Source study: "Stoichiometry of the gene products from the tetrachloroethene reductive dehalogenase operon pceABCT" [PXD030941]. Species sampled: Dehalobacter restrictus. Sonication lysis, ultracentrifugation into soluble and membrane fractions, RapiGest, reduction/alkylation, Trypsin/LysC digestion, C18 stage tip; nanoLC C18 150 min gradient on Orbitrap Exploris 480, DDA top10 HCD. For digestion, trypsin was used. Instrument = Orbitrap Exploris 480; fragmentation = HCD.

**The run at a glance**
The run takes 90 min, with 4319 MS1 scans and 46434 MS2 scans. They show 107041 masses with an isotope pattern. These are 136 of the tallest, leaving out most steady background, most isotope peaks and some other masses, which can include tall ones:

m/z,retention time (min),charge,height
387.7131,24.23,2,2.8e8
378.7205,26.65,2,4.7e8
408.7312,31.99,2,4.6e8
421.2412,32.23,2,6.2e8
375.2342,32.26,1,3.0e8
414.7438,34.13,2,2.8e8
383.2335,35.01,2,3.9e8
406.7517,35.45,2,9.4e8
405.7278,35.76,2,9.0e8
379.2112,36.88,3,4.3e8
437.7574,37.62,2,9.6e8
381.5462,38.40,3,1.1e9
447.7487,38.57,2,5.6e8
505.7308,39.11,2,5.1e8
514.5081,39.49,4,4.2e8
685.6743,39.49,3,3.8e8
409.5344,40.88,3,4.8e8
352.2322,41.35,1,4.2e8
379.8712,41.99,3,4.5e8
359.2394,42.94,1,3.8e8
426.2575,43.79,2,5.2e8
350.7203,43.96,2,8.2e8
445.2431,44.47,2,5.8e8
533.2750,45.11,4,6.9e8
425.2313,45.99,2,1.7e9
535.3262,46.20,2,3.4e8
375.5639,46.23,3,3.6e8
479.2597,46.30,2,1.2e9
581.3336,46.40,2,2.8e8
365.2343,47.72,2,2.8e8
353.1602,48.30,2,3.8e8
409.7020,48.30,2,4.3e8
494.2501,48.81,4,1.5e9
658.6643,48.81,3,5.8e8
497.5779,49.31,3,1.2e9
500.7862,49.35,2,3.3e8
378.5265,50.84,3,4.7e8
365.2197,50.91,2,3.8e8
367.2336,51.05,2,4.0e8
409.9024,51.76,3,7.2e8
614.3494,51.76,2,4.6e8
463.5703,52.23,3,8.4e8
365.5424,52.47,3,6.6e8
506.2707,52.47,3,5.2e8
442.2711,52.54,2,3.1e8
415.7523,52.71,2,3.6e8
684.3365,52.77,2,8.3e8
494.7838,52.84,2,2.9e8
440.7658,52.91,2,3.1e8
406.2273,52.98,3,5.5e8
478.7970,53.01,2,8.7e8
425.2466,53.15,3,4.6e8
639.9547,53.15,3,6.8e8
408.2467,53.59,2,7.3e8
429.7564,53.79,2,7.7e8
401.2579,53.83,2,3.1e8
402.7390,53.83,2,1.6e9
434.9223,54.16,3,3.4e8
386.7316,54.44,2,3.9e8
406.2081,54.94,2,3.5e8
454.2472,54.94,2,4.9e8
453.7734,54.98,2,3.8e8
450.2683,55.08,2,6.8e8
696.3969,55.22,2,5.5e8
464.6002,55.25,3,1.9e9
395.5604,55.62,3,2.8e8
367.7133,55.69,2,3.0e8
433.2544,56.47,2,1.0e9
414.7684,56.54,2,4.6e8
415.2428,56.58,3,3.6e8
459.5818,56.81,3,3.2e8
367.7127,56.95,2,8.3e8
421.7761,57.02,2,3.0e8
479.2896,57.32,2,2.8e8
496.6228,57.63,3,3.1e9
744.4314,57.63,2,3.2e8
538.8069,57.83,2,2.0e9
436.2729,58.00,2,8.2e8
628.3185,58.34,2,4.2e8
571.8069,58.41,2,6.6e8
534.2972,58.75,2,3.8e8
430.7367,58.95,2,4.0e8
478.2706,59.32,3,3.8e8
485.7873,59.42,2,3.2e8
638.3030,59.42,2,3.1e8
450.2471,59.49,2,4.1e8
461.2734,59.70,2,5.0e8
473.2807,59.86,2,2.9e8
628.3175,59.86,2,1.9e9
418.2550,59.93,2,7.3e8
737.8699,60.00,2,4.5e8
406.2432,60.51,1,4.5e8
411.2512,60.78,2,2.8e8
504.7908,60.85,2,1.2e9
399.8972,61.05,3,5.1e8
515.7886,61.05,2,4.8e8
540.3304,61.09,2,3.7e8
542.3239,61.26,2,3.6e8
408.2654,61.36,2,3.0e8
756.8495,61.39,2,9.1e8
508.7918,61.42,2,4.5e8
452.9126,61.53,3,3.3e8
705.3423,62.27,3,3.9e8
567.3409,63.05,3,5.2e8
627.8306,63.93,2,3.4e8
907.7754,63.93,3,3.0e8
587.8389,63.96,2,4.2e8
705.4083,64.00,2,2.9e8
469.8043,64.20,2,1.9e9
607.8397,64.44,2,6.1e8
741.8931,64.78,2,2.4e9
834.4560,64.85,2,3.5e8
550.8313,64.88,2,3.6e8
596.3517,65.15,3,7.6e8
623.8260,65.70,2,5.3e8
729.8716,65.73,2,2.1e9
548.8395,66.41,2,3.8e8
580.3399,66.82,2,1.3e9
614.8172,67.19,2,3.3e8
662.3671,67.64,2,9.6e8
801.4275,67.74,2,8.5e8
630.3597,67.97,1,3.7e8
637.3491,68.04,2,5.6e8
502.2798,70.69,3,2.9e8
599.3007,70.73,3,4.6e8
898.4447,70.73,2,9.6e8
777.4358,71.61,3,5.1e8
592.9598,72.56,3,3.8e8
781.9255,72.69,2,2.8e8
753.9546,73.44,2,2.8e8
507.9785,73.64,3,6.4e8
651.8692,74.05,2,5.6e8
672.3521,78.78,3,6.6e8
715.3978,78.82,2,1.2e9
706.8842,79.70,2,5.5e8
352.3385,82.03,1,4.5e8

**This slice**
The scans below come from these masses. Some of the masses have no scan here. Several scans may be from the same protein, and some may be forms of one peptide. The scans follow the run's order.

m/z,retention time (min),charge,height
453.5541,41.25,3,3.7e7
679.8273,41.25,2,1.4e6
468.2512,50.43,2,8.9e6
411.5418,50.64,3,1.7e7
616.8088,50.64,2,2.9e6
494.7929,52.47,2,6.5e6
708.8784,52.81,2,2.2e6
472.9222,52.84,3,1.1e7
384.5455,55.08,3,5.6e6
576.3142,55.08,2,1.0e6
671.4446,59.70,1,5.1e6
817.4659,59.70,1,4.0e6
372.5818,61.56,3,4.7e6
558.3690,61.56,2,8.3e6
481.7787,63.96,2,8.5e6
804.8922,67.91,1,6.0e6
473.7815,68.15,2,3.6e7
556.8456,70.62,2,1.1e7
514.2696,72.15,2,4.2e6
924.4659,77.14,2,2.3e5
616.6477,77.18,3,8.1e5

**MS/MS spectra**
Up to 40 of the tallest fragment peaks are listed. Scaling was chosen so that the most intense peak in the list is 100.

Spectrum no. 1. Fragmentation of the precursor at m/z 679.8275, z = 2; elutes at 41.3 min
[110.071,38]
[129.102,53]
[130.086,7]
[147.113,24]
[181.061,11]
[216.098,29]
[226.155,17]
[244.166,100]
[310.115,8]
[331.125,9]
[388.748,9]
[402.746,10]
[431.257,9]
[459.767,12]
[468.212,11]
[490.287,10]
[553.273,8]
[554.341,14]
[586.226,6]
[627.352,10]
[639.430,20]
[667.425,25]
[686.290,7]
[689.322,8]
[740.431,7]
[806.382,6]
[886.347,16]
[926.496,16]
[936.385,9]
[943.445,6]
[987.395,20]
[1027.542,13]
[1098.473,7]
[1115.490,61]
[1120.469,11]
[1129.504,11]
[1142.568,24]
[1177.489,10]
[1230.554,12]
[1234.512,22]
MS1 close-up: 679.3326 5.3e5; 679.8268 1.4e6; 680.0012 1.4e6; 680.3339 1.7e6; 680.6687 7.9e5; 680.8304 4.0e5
Annotation:
| m/z | ion |
|---|---|
| 110.071 | imm. H |
| 129.102 | y_1-H2O |
| 130.086 | y_1-NH3 |
| 147.113 | y_1 |
| 216.098 | b_2 |
| 331.125 | b_3 |
| 490.287 | y_4 |
| 627.352 | y_5 |
| 740.431 | y_6 |
| 926.496 | y_8 |
| 1027.542 | y_9 |
| 1142.568 | y_10 |
Call: SQDTGELHTLEK selected as M+1
Chance of being right: 85%

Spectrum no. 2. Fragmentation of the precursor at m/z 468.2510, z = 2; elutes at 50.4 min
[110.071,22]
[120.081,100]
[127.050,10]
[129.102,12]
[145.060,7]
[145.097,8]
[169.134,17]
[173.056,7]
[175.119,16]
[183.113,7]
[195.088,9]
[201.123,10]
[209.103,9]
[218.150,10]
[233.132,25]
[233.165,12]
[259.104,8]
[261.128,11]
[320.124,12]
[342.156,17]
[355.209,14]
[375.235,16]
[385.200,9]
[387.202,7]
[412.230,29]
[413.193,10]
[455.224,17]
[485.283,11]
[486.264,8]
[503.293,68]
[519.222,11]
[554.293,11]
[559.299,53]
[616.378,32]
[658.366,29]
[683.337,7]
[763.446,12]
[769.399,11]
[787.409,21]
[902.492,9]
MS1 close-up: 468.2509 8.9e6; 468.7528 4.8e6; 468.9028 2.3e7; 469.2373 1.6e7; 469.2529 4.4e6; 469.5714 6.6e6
Annotation:
| m/z | ion |
|---|---|
| 120.081 | imm. F |
| 145.060 | a_2 |
| 173.056 | b_2 |
| 175.119 | y_1 |
| 183.113 | int TV-H2O |
| 201.123 | int TV |
| 320.124 | b_3 |
| 375.235 | y_3 |
| 485.283 | y_4-H2O |
| 486.264 | y_4-NH3 |
| 503.293 | y_4 |
| 616.378 | y_5 |
| 763.446 | y_6 |
Call: GDFIQTVR
Chance of being right: 90%
Probable second peptide in the scan: M(+15.99)LSGGGVEVFGHAK, charge 3, m/z 468.90; its peaks: y_2 218.150, b_2 261.128, y_3 355.209, y_4 412.230, b_6 519.222, y_5 559.299, y_6 658.366, y_7 787.409

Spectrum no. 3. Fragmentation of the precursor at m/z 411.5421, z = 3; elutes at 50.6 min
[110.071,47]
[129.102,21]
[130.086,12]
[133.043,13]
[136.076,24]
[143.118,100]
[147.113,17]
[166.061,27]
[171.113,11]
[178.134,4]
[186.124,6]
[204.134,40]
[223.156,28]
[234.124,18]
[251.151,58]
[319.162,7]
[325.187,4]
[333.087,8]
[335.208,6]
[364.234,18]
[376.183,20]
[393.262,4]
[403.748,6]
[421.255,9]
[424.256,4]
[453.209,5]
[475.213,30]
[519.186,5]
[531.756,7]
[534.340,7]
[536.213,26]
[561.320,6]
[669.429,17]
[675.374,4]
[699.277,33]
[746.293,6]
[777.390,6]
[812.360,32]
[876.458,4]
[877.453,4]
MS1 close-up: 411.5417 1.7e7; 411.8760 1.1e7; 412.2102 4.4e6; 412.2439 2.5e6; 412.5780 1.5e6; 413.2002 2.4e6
Annotation:
| m/z | ion |
|---|---|
| 110.071 | imm. H |
| 129.102 | y_1-H2O |
| 130.086 | y_1-NH3 |
| 133.043 | imm. C(cam) |
| 136.076 | imm. Y |
| 143.118 | a_2 |
| 147.113 | y_1 |
| 171.113 | b_2 |
| 186.124 | y_2-H2O |
| 204.134 | y_2 |
| 223.156 | int IH-CO |
| 251.151 | int IH |
| 319.162 | y_3 |
| 333.087 | int C(+57.02)GD |
| 364.234 | int LIH |
| 376.183 | y_4 |
| 393.262 | a_4 |
| 421.255 | b_4 |
| 475.213 | y_8²⁺ |
| 519.186 | y_5-NH3 |
| 531.756 | y_9²⁺ |
| 534.340 | b_5 |
| 536.213 | y_5 |
| 699.277 | y_6 |
| 812.360 | y_7 |
Call: GLIHIYC(+57.02)GDGK
Chance of being right: 99%

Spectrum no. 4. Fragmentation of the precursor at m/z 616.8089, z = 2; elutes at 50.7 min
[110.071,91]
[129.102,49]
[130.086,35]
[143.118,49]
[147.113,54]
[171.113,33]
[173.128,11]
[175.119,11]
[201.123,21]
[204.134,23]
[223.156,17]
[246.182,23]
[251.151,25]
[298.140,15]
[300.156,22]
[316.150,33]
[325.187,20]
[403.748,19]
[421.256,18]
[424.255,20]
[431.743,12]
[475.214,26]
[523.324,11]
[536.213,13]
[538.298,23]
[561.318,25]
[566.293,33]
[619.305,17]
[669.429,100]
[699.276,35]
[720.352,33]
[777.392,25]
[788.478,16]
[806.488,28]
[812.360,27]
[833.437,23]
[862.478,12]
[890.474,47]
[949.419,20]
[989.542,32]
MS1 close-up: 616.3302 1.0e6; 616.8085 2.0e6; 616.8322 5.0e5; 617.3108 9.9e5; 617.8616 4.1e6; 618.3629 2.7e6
The same neutral mass as scan 3, in a different charge state and at about the same time. Recurring here: scan 3's b_2, b_4, y_1, y_2, y_5, y_6, y_7 and y_8²⁺.
Annotation:
| m/z | ion |
|---|---|
| 110.071 | imm. H |
| 129.102 | y_1-H2O |
| 130.086 | y_1-NH3 |
| 143.118 | a_2 |
| 147.113 | y_1 |
| 171.113 | b_2 |
| 204.134 | y_2 |
| 421.256 | b_4 |
| 475.214 | y_8²⁺ |
| 536.213 | y_5 |
| 699.276 | y_6 |
| 812.360 | y_7 |
| 949.419 | y_8 |
Call: GLIHIYC(+57.02)GDGK
Chance of being right: 99%

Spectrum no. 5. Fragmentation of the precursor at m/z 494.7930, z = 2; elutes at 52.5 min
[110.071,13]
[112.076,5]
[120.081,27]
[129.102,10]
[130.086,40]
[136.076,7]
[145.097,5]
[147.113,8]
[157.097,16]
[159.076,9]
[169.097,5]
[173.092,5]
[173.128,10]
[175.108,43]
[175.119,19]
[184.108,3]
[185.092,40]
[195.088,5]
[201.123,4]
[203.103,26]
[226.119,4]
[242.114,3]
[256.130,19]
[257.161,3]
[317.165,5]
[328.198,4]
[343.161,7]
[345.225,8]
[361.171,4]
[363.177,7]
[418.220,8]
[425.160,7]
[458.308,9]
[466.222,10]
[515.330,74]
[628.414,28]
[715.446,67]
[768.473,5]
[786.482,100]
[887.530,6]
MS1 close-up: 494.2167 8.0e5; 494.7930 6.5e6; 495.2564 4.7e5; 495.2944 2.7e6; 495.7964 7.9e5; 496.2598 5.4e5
Annotation:
| m/z | ion |
|---|---|
| 145.097 | int TA-CO |
| 159.076 | int AS |
| 173.092 | int TA |
| 173.128 | int SL-CO |
| 175.108 | a_2 |
| 175.119 | y_1 |
| 185.092 | b_2-H2O |
| 201.123 | int SL |
| 203.103 | b_2 |
| 256.130 | b_3-H2O |
| 257.161 | y_2-NH3 |
| 328.198 | y_3-NH3 |
| 343.161 | b_4-H2O |
| 345.225 | y_3 |
| 361.171 | b_4 |
| 458.308 | y_4 |
| 515.330 | y_5 |
| 628.414 | y_6 |
| 715.446 | y_7 |
| 768.473 | y_8-H2O |
| 786.482 | y_8 |
| 887.530 | y_9 |
Call: TTASLGLAVR
Chance of being right: 99%

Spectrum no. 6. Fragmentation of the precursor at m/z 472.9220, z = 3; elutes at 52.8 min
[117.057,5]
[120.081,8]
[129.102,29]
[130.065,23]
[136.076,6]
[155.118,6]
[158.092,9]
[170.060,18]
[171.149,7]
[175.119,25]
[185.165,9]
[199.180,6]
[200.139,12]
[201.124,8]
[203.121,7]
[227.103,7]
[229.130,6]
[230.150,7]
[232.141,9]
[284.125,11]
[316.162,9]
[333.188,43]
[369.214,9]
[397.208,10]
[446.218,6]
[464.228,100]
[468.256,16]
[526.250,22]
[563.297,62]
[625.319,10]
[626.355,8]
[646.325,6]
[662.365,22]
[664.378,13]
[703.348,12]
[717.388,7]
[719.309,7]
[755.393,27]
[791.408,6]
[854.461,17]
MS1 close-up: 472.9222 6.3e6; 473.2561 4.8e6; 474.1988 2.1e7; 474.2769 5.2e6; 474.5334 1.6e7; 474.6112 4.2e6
Annotation:
| m/z | ion |
|---|---|
| 158.092 | y_1-NH3 |
| 175.119 | y_1 |
| 227.103 | int PE |
| 230.150 | b_2 |
| 232.141 | y_2 |
| 284.125 | int PEG |
| 316.162 | y_3-NH3 |
| 333.188 | y_3 |
| 397.208 | int PEGL |
| 446.218 | y_4-H2O |
| 464.228 | y_4 |
| 526.250 | int PEGLE |
| 563.297 | y_5 |
| 625.319 | int PEGLEV |
| 626.355 | b_6 |
| 662.365 | y_6 |
| 755.393 | b_7 |
| 791.408 | y_7 |
| 854.461 | b_8 |
Call: TKPEGLEVVMTGR
Chance of being right: 98%

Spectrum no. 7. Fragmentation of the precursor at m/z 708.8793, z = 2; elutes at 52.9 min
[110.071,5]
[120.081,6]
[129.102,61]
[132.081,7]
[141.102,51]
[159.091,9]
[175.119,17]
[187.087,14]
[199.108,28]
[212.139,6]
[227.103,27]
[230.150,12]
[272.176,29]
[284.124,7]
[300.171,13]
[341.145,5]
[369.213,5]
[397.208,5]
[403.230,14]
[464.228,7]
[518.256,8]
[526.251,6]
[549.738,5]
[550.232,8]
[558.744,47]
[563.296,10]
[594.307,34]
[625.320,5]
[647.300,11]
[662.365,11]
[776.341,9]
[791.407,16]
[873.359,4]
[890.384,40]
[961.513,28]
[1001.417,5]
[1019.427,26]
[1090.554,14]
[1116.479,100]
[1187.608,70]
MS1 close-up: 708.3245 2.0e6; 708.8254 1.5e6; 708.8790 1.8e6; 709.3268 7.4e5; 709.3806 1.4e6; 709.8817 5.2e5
Same neutral mass as scan 6, in a different charge state and at about the same time. Recurring here: scan 6's b_2, y_1, y_4, y_5, y_6 and y_7.
Annotation:
| m/z | ion |
|---|---|
| 175.119 | y_1 |
| 212.139 | b_2-H2O |
| 230.150 | b_2 |
| 284.124 | int PEG |
| 397.208 | int PEGL |
| 464.228 | y_4 |
| 526.251 | int PEGLE |
| 563.296 | y_5 |
| 594.307 | y_11²⁺ |
| 625.320 | int PEGLEV |
| 662.365 | y_6 |
| 791.407 | y_7 |
| 961.513 | y_9 |
| 1090.554 | y_10 |
| 1187.608 | y_11 |
Call: TKPEGLEVVMTGR
Chance of being right: 99%
Probable second peptide in the scan: LWPENEEDVER, charge 2, m/z 708.33; its peaks: b_2 300.171, y_3 403.230, y_4 518.256, y_5 647.300, y_6 776.341, y_7 890.384, y_8 1019.427, y_9 1116.479

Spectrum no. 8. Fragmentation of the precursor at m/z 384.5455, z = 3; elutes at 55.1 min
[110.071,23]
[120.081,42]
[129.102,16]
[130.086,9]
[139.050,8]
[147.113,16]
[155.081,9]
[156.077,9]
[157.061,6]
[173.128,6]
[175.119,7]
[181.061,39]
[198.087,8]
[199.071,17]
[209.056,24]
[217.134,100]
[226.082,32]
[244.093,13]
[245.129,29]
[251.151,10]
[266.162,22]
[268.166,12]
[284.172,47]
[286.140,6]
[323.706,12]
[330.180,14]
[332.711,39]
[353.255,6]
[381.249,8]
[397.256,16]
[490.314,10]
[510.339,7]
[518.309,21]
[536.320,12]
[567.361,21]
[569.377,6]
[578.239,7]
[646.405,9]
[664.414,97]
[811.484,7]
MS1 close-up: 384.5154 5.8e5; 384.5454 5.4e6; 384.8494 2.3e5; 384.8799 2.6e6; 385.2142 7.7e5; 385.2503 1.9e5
Annotation:
| m/z | ion |
|---|---|
| 110.071 | imm. H |
| 120.081 | imm. F |
| 129.102 | y_1-H2O |
| 130.086 | y_1-NH3 |
| 147.113 | y_1 |
| 155.081 | int PG |
| 217.134 | int PF-CO |
| 226.082 | b_2-H2O |
| 244.093 | b_2 |
| 245.129 | int PF |
| 251.151 | int IH |
| 266.162 | y_2-H2O |
| 268.166 | int PGL |
| 284.172 | y_2 |
| 332.711 | y_6²⁺ |
| 381.249 | int PGLI |
| 397.256 | y_3 |
| 510.339 | y_4 |
| 518.309 | int PGLIH |
| 567.361 | y_5 |
| 664.414 | y_6 |
| 811.484 | y_7 |
Call: ENPFPGLIHK
Chance of being right: 99%

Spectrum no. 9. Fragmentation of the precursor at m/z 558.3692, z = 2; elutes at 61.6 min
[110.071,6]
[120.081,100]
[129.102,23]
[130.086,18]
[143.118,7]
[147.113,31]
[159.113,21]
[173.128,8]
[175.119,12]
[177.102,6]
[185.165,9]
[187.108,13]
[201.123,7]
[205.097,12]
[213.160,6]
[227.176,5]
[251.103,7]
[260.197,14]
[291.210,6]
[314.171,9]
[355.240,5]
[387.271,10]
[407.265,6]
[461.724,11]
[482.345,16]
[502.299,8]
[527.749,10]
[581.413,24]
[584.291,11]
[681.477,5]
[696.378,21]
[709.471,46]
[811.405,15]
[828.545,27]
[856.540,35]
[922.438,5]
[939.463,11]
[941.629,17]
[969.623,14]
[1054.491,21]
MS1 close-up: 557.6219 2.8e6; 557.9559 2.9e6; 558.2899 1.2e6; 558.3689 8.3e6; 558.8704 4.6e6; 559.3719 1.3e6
Annotation:
| m/z | ion |
|---|---|
| 120.081 | imm. F |
| 129.102 | y_1-H2O |
| 130.086 | y_1-NH3 |
| 147.113 | y_1 |
| 185.165 | int VL-CO |
| 213.160 | int VL |
| 227.176 | int LI |
| 260.197 | y_2 |
| 291.210 | b_5²⁺ |
| 355.240 | b_6²⁺ |
| 407.265 | y_3 |
| 482.345 | b_4 |
| 581.413 | b_5 |
| 681.477 | a_6 |
| 709.471 | b_6 |
| 828.545 | a_7 |
| 856.540 | b_7 |
| 941.629 | a_8 |
| 969.623 | b_8 |
Call: RVLIVQFLK
Chance of being right: 99%

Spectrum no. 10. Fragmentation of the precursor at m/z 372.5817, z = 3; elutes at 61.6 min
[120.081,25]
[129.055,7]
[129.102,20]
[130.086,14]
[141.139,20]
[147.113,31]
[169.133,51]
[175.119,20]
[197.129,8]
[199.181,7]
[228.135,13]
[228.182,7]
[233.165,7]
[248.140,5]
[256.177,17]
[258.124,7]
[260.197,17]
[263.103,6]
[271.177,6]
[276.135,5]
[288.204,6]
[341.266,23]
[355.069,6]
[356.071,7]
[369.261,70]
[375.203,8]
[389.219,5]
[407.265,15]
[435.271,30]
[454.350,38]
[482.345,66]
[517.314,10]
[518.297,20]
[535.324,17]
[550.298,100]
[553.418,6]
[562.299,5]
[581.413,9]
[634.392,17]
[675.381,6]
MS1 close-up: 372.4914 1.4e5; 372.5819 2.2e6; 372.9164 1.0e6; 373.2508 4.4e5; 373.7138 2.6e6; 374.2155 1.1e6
The same neutral mass as scan 9, in a different charge state and at about the same time. Shared peaks include scan 9's b_4, b_5, y_1, y_2 and y_3.
Annotation:
| m/z | ion |
|---|---|
| 120.081 | b_2-NH3²⁺ |
| 129.102 | y_1-H2O |
| 130.086 | y_1-NH3 |
| 147.113 | y_1 |
| 228.135 | int VQ |
| 228.182 | a_2 |
| 233.165 | b_4-NH3²⁺ |
| 248.140 | int QF-CO |
| 256.177 | b_2 |
| 260.197 | y_2 |
| 276.135 | int QF |
| 341.266 | a_3 |
| 369.261 | b_3 |
| 375.203 | int VQF |
| 389.219 | int QFL |
| 407.265 | y_3 |
| 454.350 | a_4 |
| 482.345 | b_4 |
| 517.314 | y_4-H2O |
| 518.297 | y_4-NH3 |
| 535.324 | y_4 |
| 553.418 | a_5 |
| 581.413 | b_5 |
| 634.392 | y_5 |
Call: RVLIVQFLK
Chance of being right: 99%

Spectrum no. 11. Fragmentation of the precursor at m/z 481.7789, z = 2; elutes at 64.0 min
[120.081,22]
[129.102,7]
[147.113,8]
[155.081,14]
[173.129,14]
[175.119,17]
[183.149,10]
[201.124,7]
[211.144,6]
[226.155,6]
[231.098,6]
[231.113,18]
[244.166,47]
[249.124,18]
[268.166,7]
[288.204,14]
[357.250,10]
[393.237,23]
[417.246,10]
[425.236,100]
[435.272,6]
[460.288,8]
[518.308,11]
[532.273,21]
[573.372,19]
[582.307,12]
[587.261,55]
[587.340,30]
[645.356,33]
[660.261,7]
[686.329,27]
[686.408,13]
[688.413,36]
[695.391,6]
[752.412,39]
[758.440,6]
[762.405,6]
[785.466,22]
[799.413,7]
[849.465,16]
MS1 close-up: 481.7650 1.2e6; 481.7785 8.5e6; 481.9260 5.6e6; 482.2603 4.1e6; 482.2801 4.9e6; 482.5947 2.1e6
Annotation:
| m/z | ion |
|---|---|
| 120.081 | imm. F |
| 175.119 | y_1 |
| 183.149 | a_2 |
| 211.144 | b_2 |
| 268.166 | b_3 |
| 288.204 | y_2 |
| 393.237 | y_7-CH4SO²⁺ |
| 425.236 | y_7²⁺ |
| 435.272 | y_3 |
| 518.308 | y_4-CH4SO |
| 582.307 | y_4 |
| 688.413 | y_6-CH4SO |
| 695.391 | y_5 |
| 752.412 | y_6 |
| 785.466 | y_7-CH4SO |
| 849.465 | y_7 |
Call: IPGIM(+15.99)FLR
Chance of being right: 99%
Probable second peptide in the scan: SRPMDVILDEIR, charge 3, m/z 481.93; its peaks: y_3 417.246, y_4 532.273, b_5 587.261, y_5 645.356, b_6 686.329, y_6 758.440, b_7 799.413

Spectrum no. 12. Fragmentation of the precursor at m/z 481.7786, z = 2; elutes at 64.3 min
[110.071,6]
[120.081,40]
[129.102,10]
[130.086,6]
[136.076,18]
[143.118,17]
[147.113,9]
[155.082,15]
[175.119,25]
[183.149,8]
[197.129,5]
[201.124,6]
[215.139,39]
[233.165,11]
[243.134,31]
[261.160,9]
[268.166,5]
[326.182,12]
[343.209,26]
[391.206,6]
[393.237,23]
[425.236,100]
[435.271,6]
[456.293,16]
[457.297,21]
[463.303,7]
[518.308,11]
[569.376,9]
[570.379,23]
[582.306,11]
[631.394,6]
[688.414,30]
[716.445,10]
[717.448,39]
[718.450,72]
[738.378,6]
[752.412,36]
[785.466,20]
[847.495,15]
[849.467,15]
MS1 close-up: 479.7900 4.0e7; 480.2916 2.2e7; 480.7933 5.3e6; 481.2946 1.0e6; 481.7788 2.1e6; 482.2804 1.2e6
The same precursor as scan 11 and at about the same time. The peaks in common include scan 11's b_3, y_1, y_3, y_4, y_6, y_7 and y_7²⁺.
Annotation:
| m/z | ion |
|---|---|
| 120.081 | imm. F |
| 175.119 | y_1 |
| 183.149 | a_2 |
| 268.166 | b_3 |
| 393.237 | y_7-CH4SO²⁺ |
| 425.236 | y_7²⁺ |
| 435.271 | y_3 |
| 518.308 | y_4-CH4SO |
| 582.306 | y_4 |
| 631.394 | y_5-CH4SO |
| 688.414 | y_6-CH4SO |
| 752.412 | y_6 |
| 785.466 | y_7-CH4SO |
| 849.467 | y_7 |
Call: IPGIM(+15.99)FLR
Chance of being right: 99%

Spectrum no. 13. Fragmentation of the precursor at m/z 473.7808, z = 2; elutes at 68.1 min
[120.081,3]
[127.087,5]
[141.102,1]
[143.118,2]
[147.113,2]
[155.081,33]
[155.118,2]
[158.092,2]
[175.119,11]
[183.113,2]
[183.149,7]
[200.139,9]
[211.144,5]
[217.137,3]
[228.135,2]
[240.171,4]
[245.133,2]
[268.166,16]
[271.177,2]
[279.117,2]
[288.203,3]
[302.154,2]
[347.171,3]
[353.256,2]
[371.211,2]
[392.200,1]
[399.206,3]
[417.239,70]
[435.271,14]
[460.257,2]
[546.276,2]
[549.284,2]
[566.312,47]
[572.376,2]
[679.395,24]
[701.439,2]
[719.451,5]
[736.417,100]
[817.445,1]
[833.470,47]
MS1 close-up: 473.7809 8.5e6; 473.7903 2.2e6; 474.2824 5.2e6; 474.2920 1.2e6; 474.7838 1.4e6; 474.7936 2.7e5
Compared with scan 12, the neutral mass is about 16.00 Da lighter. Recurring here: scan 12's b_3, y_1 and y_3. Shifted by that mass, divided by the ion's charge: scan 12's y_4 to 566.312, y_6 to 736.417, y_7 to 833.470, y_7²⁺ to 417.239.
Annotation:
| m/z | ion |
|---|---|
| 120.081 | imm. F |
| 127.087 | int PG-CO |
| 155.081 | int PG |
| 158.092 | y_1-NH3 |
| 175.119 | y_1 |
| 183.149 | a_2 |
| 211.144 | b_2 |
| 217.137 | int IM-CO |
| 240.171 | a_3 |
| 245.133 | int IM |
| 268.166 | b_3 |
| 271.177 | y_2-NH3 |
| 279.117 | int MF |
| 288.203 | y_2 |
| 302.154 | int GIM |
| 392.200 | int IMF |
| 399.206 | int PGIM |
| 417.239 | y_7²⁺ |
| 435.271 | y_3 |
| 546.276 | int PGIMF |
| 549.284 | y_4-NH3 |
| 566.312 | y_4 |
| 679.395 | y_5 |
| 736.417 | y_6 |
| 833.470 | y_7 |
Call: IPGIMFLR
Chance of being right: 99%

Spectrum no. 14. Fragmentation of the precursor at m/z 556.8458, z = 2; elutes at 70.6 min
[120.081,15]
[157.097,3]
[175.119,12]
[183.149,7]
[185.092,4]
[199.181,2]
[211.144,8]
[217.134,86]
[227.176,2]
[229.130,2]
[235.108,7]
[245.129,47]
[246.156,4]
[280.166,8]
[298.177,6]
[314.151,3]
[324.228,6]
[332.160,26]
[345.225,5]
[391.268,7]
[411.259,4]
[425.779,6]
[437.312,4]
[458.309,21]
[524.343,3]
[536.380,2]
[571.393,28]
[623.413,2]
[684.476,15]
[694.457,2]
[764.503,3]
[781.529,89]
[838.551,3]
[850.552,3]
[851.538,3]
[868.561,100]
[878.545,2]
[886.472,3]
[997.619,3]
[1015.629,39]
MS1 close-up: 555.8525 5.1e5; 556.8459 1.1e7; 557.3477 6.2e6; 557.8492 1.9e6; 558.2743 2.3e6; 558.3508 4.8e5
Annotation:
| m/z | ion |
|---|---|
| 120.081 | imm. F |
| 157.097 | int SP-CO |
| 175.119 | y_1 |
| 183.149 | int PL-CO |
| 185.092 | int SP |
| 199.181 | int LI-CO |
| 211.144 | int PL |
| 217.134 | a_2 |
| 227.176 | int LI |
| 229.130 | y_2-NH3 |
| 235.108 | int FS |
| 245.129 | b_2 |
| 246.156 | y_2 |
| 280.166 | int SPL-H2O |
| 298.177 | int SPL |
| 314.151 | b_3-H2O |
| 324.228 | int PLI |
| 332.160 | b_3 |
| 345.225 | y_3 |
| 391.268 | y_7²⁺ |
| 411.259 | int SPLI |
| 425.779 | y_8-H2O²⁺ |
| 437.312 | int PLIL |
| 458.309 | y_4 |
| 536.380 | int PLILV |
| 571.393 | y_5 |
| 684.476 | y_6 |
| 764.503 | y_7-NH3 |
| 781.529 | y_7 |
| 850.552 | y_8-H2O |
| 851.538 | y_8-NH3 |
| 868.561 | y_8 |
| 997.619 | y_9-H2O |
| 1015.629 | y_9 |
Call: PFSPLILVAR
Chance of being right: 99%

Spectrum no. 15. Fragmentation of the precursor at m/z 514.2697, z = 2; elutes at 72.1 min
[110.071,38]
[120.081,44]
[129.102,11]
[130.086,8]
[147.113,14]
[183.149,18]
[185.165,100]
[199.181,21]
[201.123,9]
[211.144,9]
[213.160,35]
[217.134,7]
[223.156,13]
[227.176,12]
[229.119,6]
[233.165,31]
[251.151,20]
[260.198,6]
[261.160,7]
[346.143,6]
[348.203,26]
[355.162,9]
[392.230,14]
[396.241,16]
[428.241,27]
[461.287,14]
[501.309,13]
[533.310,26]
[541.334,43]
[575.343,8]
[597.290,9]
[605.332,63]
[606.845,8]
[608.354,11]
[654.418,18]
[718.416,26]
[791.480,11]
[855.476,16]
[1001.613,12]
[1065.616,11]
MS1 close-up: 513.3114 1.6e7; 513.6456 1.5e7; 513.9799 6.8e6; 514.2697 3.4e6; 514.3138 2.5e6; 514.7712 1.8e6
Annotation:
| m/z | ion |
|---|---|
| 355.162 | b_4 |
| 597.290 | b_6 |
Call: GPAEELLDLA
Chance of being right: 50%

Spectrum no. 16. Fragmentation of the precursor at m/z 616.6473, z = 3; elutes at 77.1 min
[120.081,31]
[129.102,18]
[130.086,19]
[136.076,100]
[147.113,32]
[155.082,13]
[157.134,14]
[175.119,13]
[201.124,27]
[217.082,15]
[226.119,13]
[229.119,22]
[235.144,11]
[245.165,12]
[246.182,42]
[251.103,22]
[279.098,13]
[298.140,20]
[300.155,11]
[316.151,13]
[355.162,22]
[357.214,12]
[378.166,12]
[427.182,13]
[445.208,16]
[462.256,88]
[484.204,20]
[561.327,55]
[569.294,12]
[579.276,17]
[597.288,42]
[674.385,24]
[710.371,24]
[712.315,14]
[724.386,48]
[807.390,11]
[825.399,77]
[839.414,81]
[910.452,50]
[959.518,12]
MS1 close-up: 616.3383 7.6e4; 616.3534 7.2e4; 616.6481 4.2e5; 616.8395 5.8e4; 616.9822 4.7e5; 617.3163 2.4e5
Annotation:
| m/z | ion |
|---|---|
| 129.102 | y_1-H2O |
| 130.086 | y_1-NH3 |
| 136.076 | imm. Y |
| 147.113 | y_1 |
| 155.082 | b_2 |
| 201.124 | int LD-CO |
| 217.082 | int SE |
| 226.119 | b_3 |
| 229.119 | int LD |
| 246.182 | y_2 |
| 251.103 | int DY-CO |
| 279.098 | int DY |
| 298.140 | int PAE |
| 300.155 | int DLA |
| 316.151 | int VSE |
| 355.162 | b_4 |
| 357.214 | y_3-H2O |
| 378.166 | int DYV |
| 427.182 | int PAEE |
| 462.256 | y_4 |
| 484.204 | b_5 |
| 561.327 | y_5 |
| 569.294 | a_6 |
| 579.276 | b_6-H2O |
| 597.288 | b_6 |
| 710.371 | b_7 |
| 724.386 | y_6 |
| 807.390 | b_8-H2O |
| 825.399 | b_8 |
| 839.414 | y_7 |
| 910.452 | y_8 |
Call: GPAEELLDLADYVSEVK
Chance of being right: 99%

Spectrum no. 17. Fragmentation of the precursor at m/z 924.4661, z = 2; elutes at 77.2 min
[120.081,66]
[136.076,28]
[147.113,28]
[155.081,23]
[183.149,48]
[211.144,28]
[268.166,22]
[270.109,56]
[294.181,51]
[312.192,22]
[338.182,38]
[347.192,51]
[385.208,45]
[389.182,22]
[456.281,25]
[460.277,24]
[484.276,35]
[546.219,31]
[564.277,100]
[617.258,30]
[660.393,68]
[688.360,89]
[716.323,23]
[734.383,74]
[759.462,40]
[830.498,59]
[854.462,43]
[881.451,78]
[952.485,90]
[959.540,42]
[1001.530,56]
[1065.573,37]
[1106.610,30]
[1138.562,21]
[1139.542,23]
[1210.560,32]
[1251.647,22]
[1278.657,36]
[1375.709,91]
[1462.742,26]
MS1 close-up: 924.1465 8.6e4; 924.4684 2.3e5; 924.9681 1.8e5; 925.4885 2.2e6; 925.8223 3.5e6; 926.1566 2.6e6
Annotation:
| m/z | ion |
|---|---|
| 136.076 | imm. Y |
| 147.113 | y_1 |
| 155.081 | b_2 |
| 1138.562 | y_10 |
| 1251.647 | y_11 |
Call: GPAEELLDLADYVSEVK
Chance of being right: 90%

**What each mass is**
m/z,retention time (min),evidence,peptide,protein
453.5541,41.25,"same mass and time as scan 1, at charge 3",SQDTGELHTLEK selected as M+1,"Cob(I)yrinic acid a,c-diamide adenosyltransferase (A0A857DJL0)"
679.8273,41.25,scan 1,SQDTGELHTLEK selected as M+1,"Cob(I)yrinic acid a,c-diamide adenosyltransferase (A0A857DJL0)"
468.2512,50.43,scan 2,GDFIQTVR,Stage 0 sporulation protein A homolog (A0A857DK05)
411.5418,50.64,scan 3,GLIHIYC(+57.02)GDGK,"Cob(I)yrinic acid a,c-diamide adenosyltransferase (A0A857DJL0)"
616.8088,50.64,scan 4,GLIHIYC(+57.02)GDGK,"Cob(I)yrinic acid a,c-diamide adenosyltransferase (A0A857DJL0)"
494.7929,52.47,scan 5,TTASLGLAVR,"Cob(I)yrinic acid a,c-diamide adenosyltransferase (A0A857DJL0)"
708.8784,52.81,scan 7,TKPEGLEVVMTGR,"Cob(I)yrinic acid a,c-diamide adenosyltransferase (A0A857DJL0)"
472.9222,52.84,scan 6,TKPEGLEVVMTGR,"Cob(I)yrinic acid a,c-diamide adenosyltransferase (A0A857DJL0)"
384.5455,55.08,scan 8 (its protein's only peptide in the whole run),ENPFPGLIHK,NUDIX domain-containing protein (A0A857DG39) (rests on one peptide)
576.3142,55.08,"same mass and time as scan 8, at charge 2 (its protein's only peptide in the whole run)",ENPFPGLIHK,NUDIX domain-containing protein (A0A857DG39) (rests on one peptide)
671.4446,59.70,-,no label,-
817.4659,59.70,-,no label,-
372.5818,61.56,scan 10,RVLIVQFLK,"Cob(I)yrinic acid a,c-diamide adenosyltransferase (A0A857DJL0)"
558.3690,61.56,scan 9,RVLIVQFLK,"Cob(I)yrinic acid a,c-diamide adenosyltransferase (A0A857DJL0)"
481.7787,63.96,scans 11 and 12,IPGIM(+15.99)FLR,"Cob(I)yrinic acid a,c-diamide adenosyltransferase (A0A857DJL0)"
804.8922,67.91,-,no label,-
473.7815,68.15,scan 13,IPGIMFLR,"Cob(I)yrinic acid a,c-diamide adenosyltransferase (A0A857DJL0)"
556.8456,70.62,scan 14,PFSPLILVAR,Stage 0 sporulation protein A homolog (A0A857DK05)
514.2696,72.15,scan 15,GPAEELLDLA (uncertain),"Cob(I)yrinic acid a,c-diamide adenosyltransferase (A0A857DJL0), if the peptide is right"
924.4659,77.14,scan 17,GPAEELLDLADYVSEVK,"Cob(I)yrinic acid a,c-diamide adenosyltransferase (A0A857DJL0)"
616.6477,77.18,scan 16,GPAEELLDLADYVSEVK,"Cob(I)yrinic acid a,c-diamide adenosyltransferase (A0A857DJL0)"

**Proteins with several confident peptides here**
- Scans 1, 3, 4, 5, 6, 7, 9, 10, 11, 12, 13, 16 and 17: 7 peptides of Cob(I)yrinic acid a,c-diamide adenosyltransferase (GQ588_08390, A0A857DJL0). These scans cover residues 5-15, 18-27, 34-62 and 129-158 of its 176 residues. Scan 15 may belong here too.
- Scans 2 and 14: 2 peptides of Stage 0 sporulation protein A homolog (GQ588_13670, A0A857DK05). These scans cover residues 105-114 and 208-215 of its 224 residues.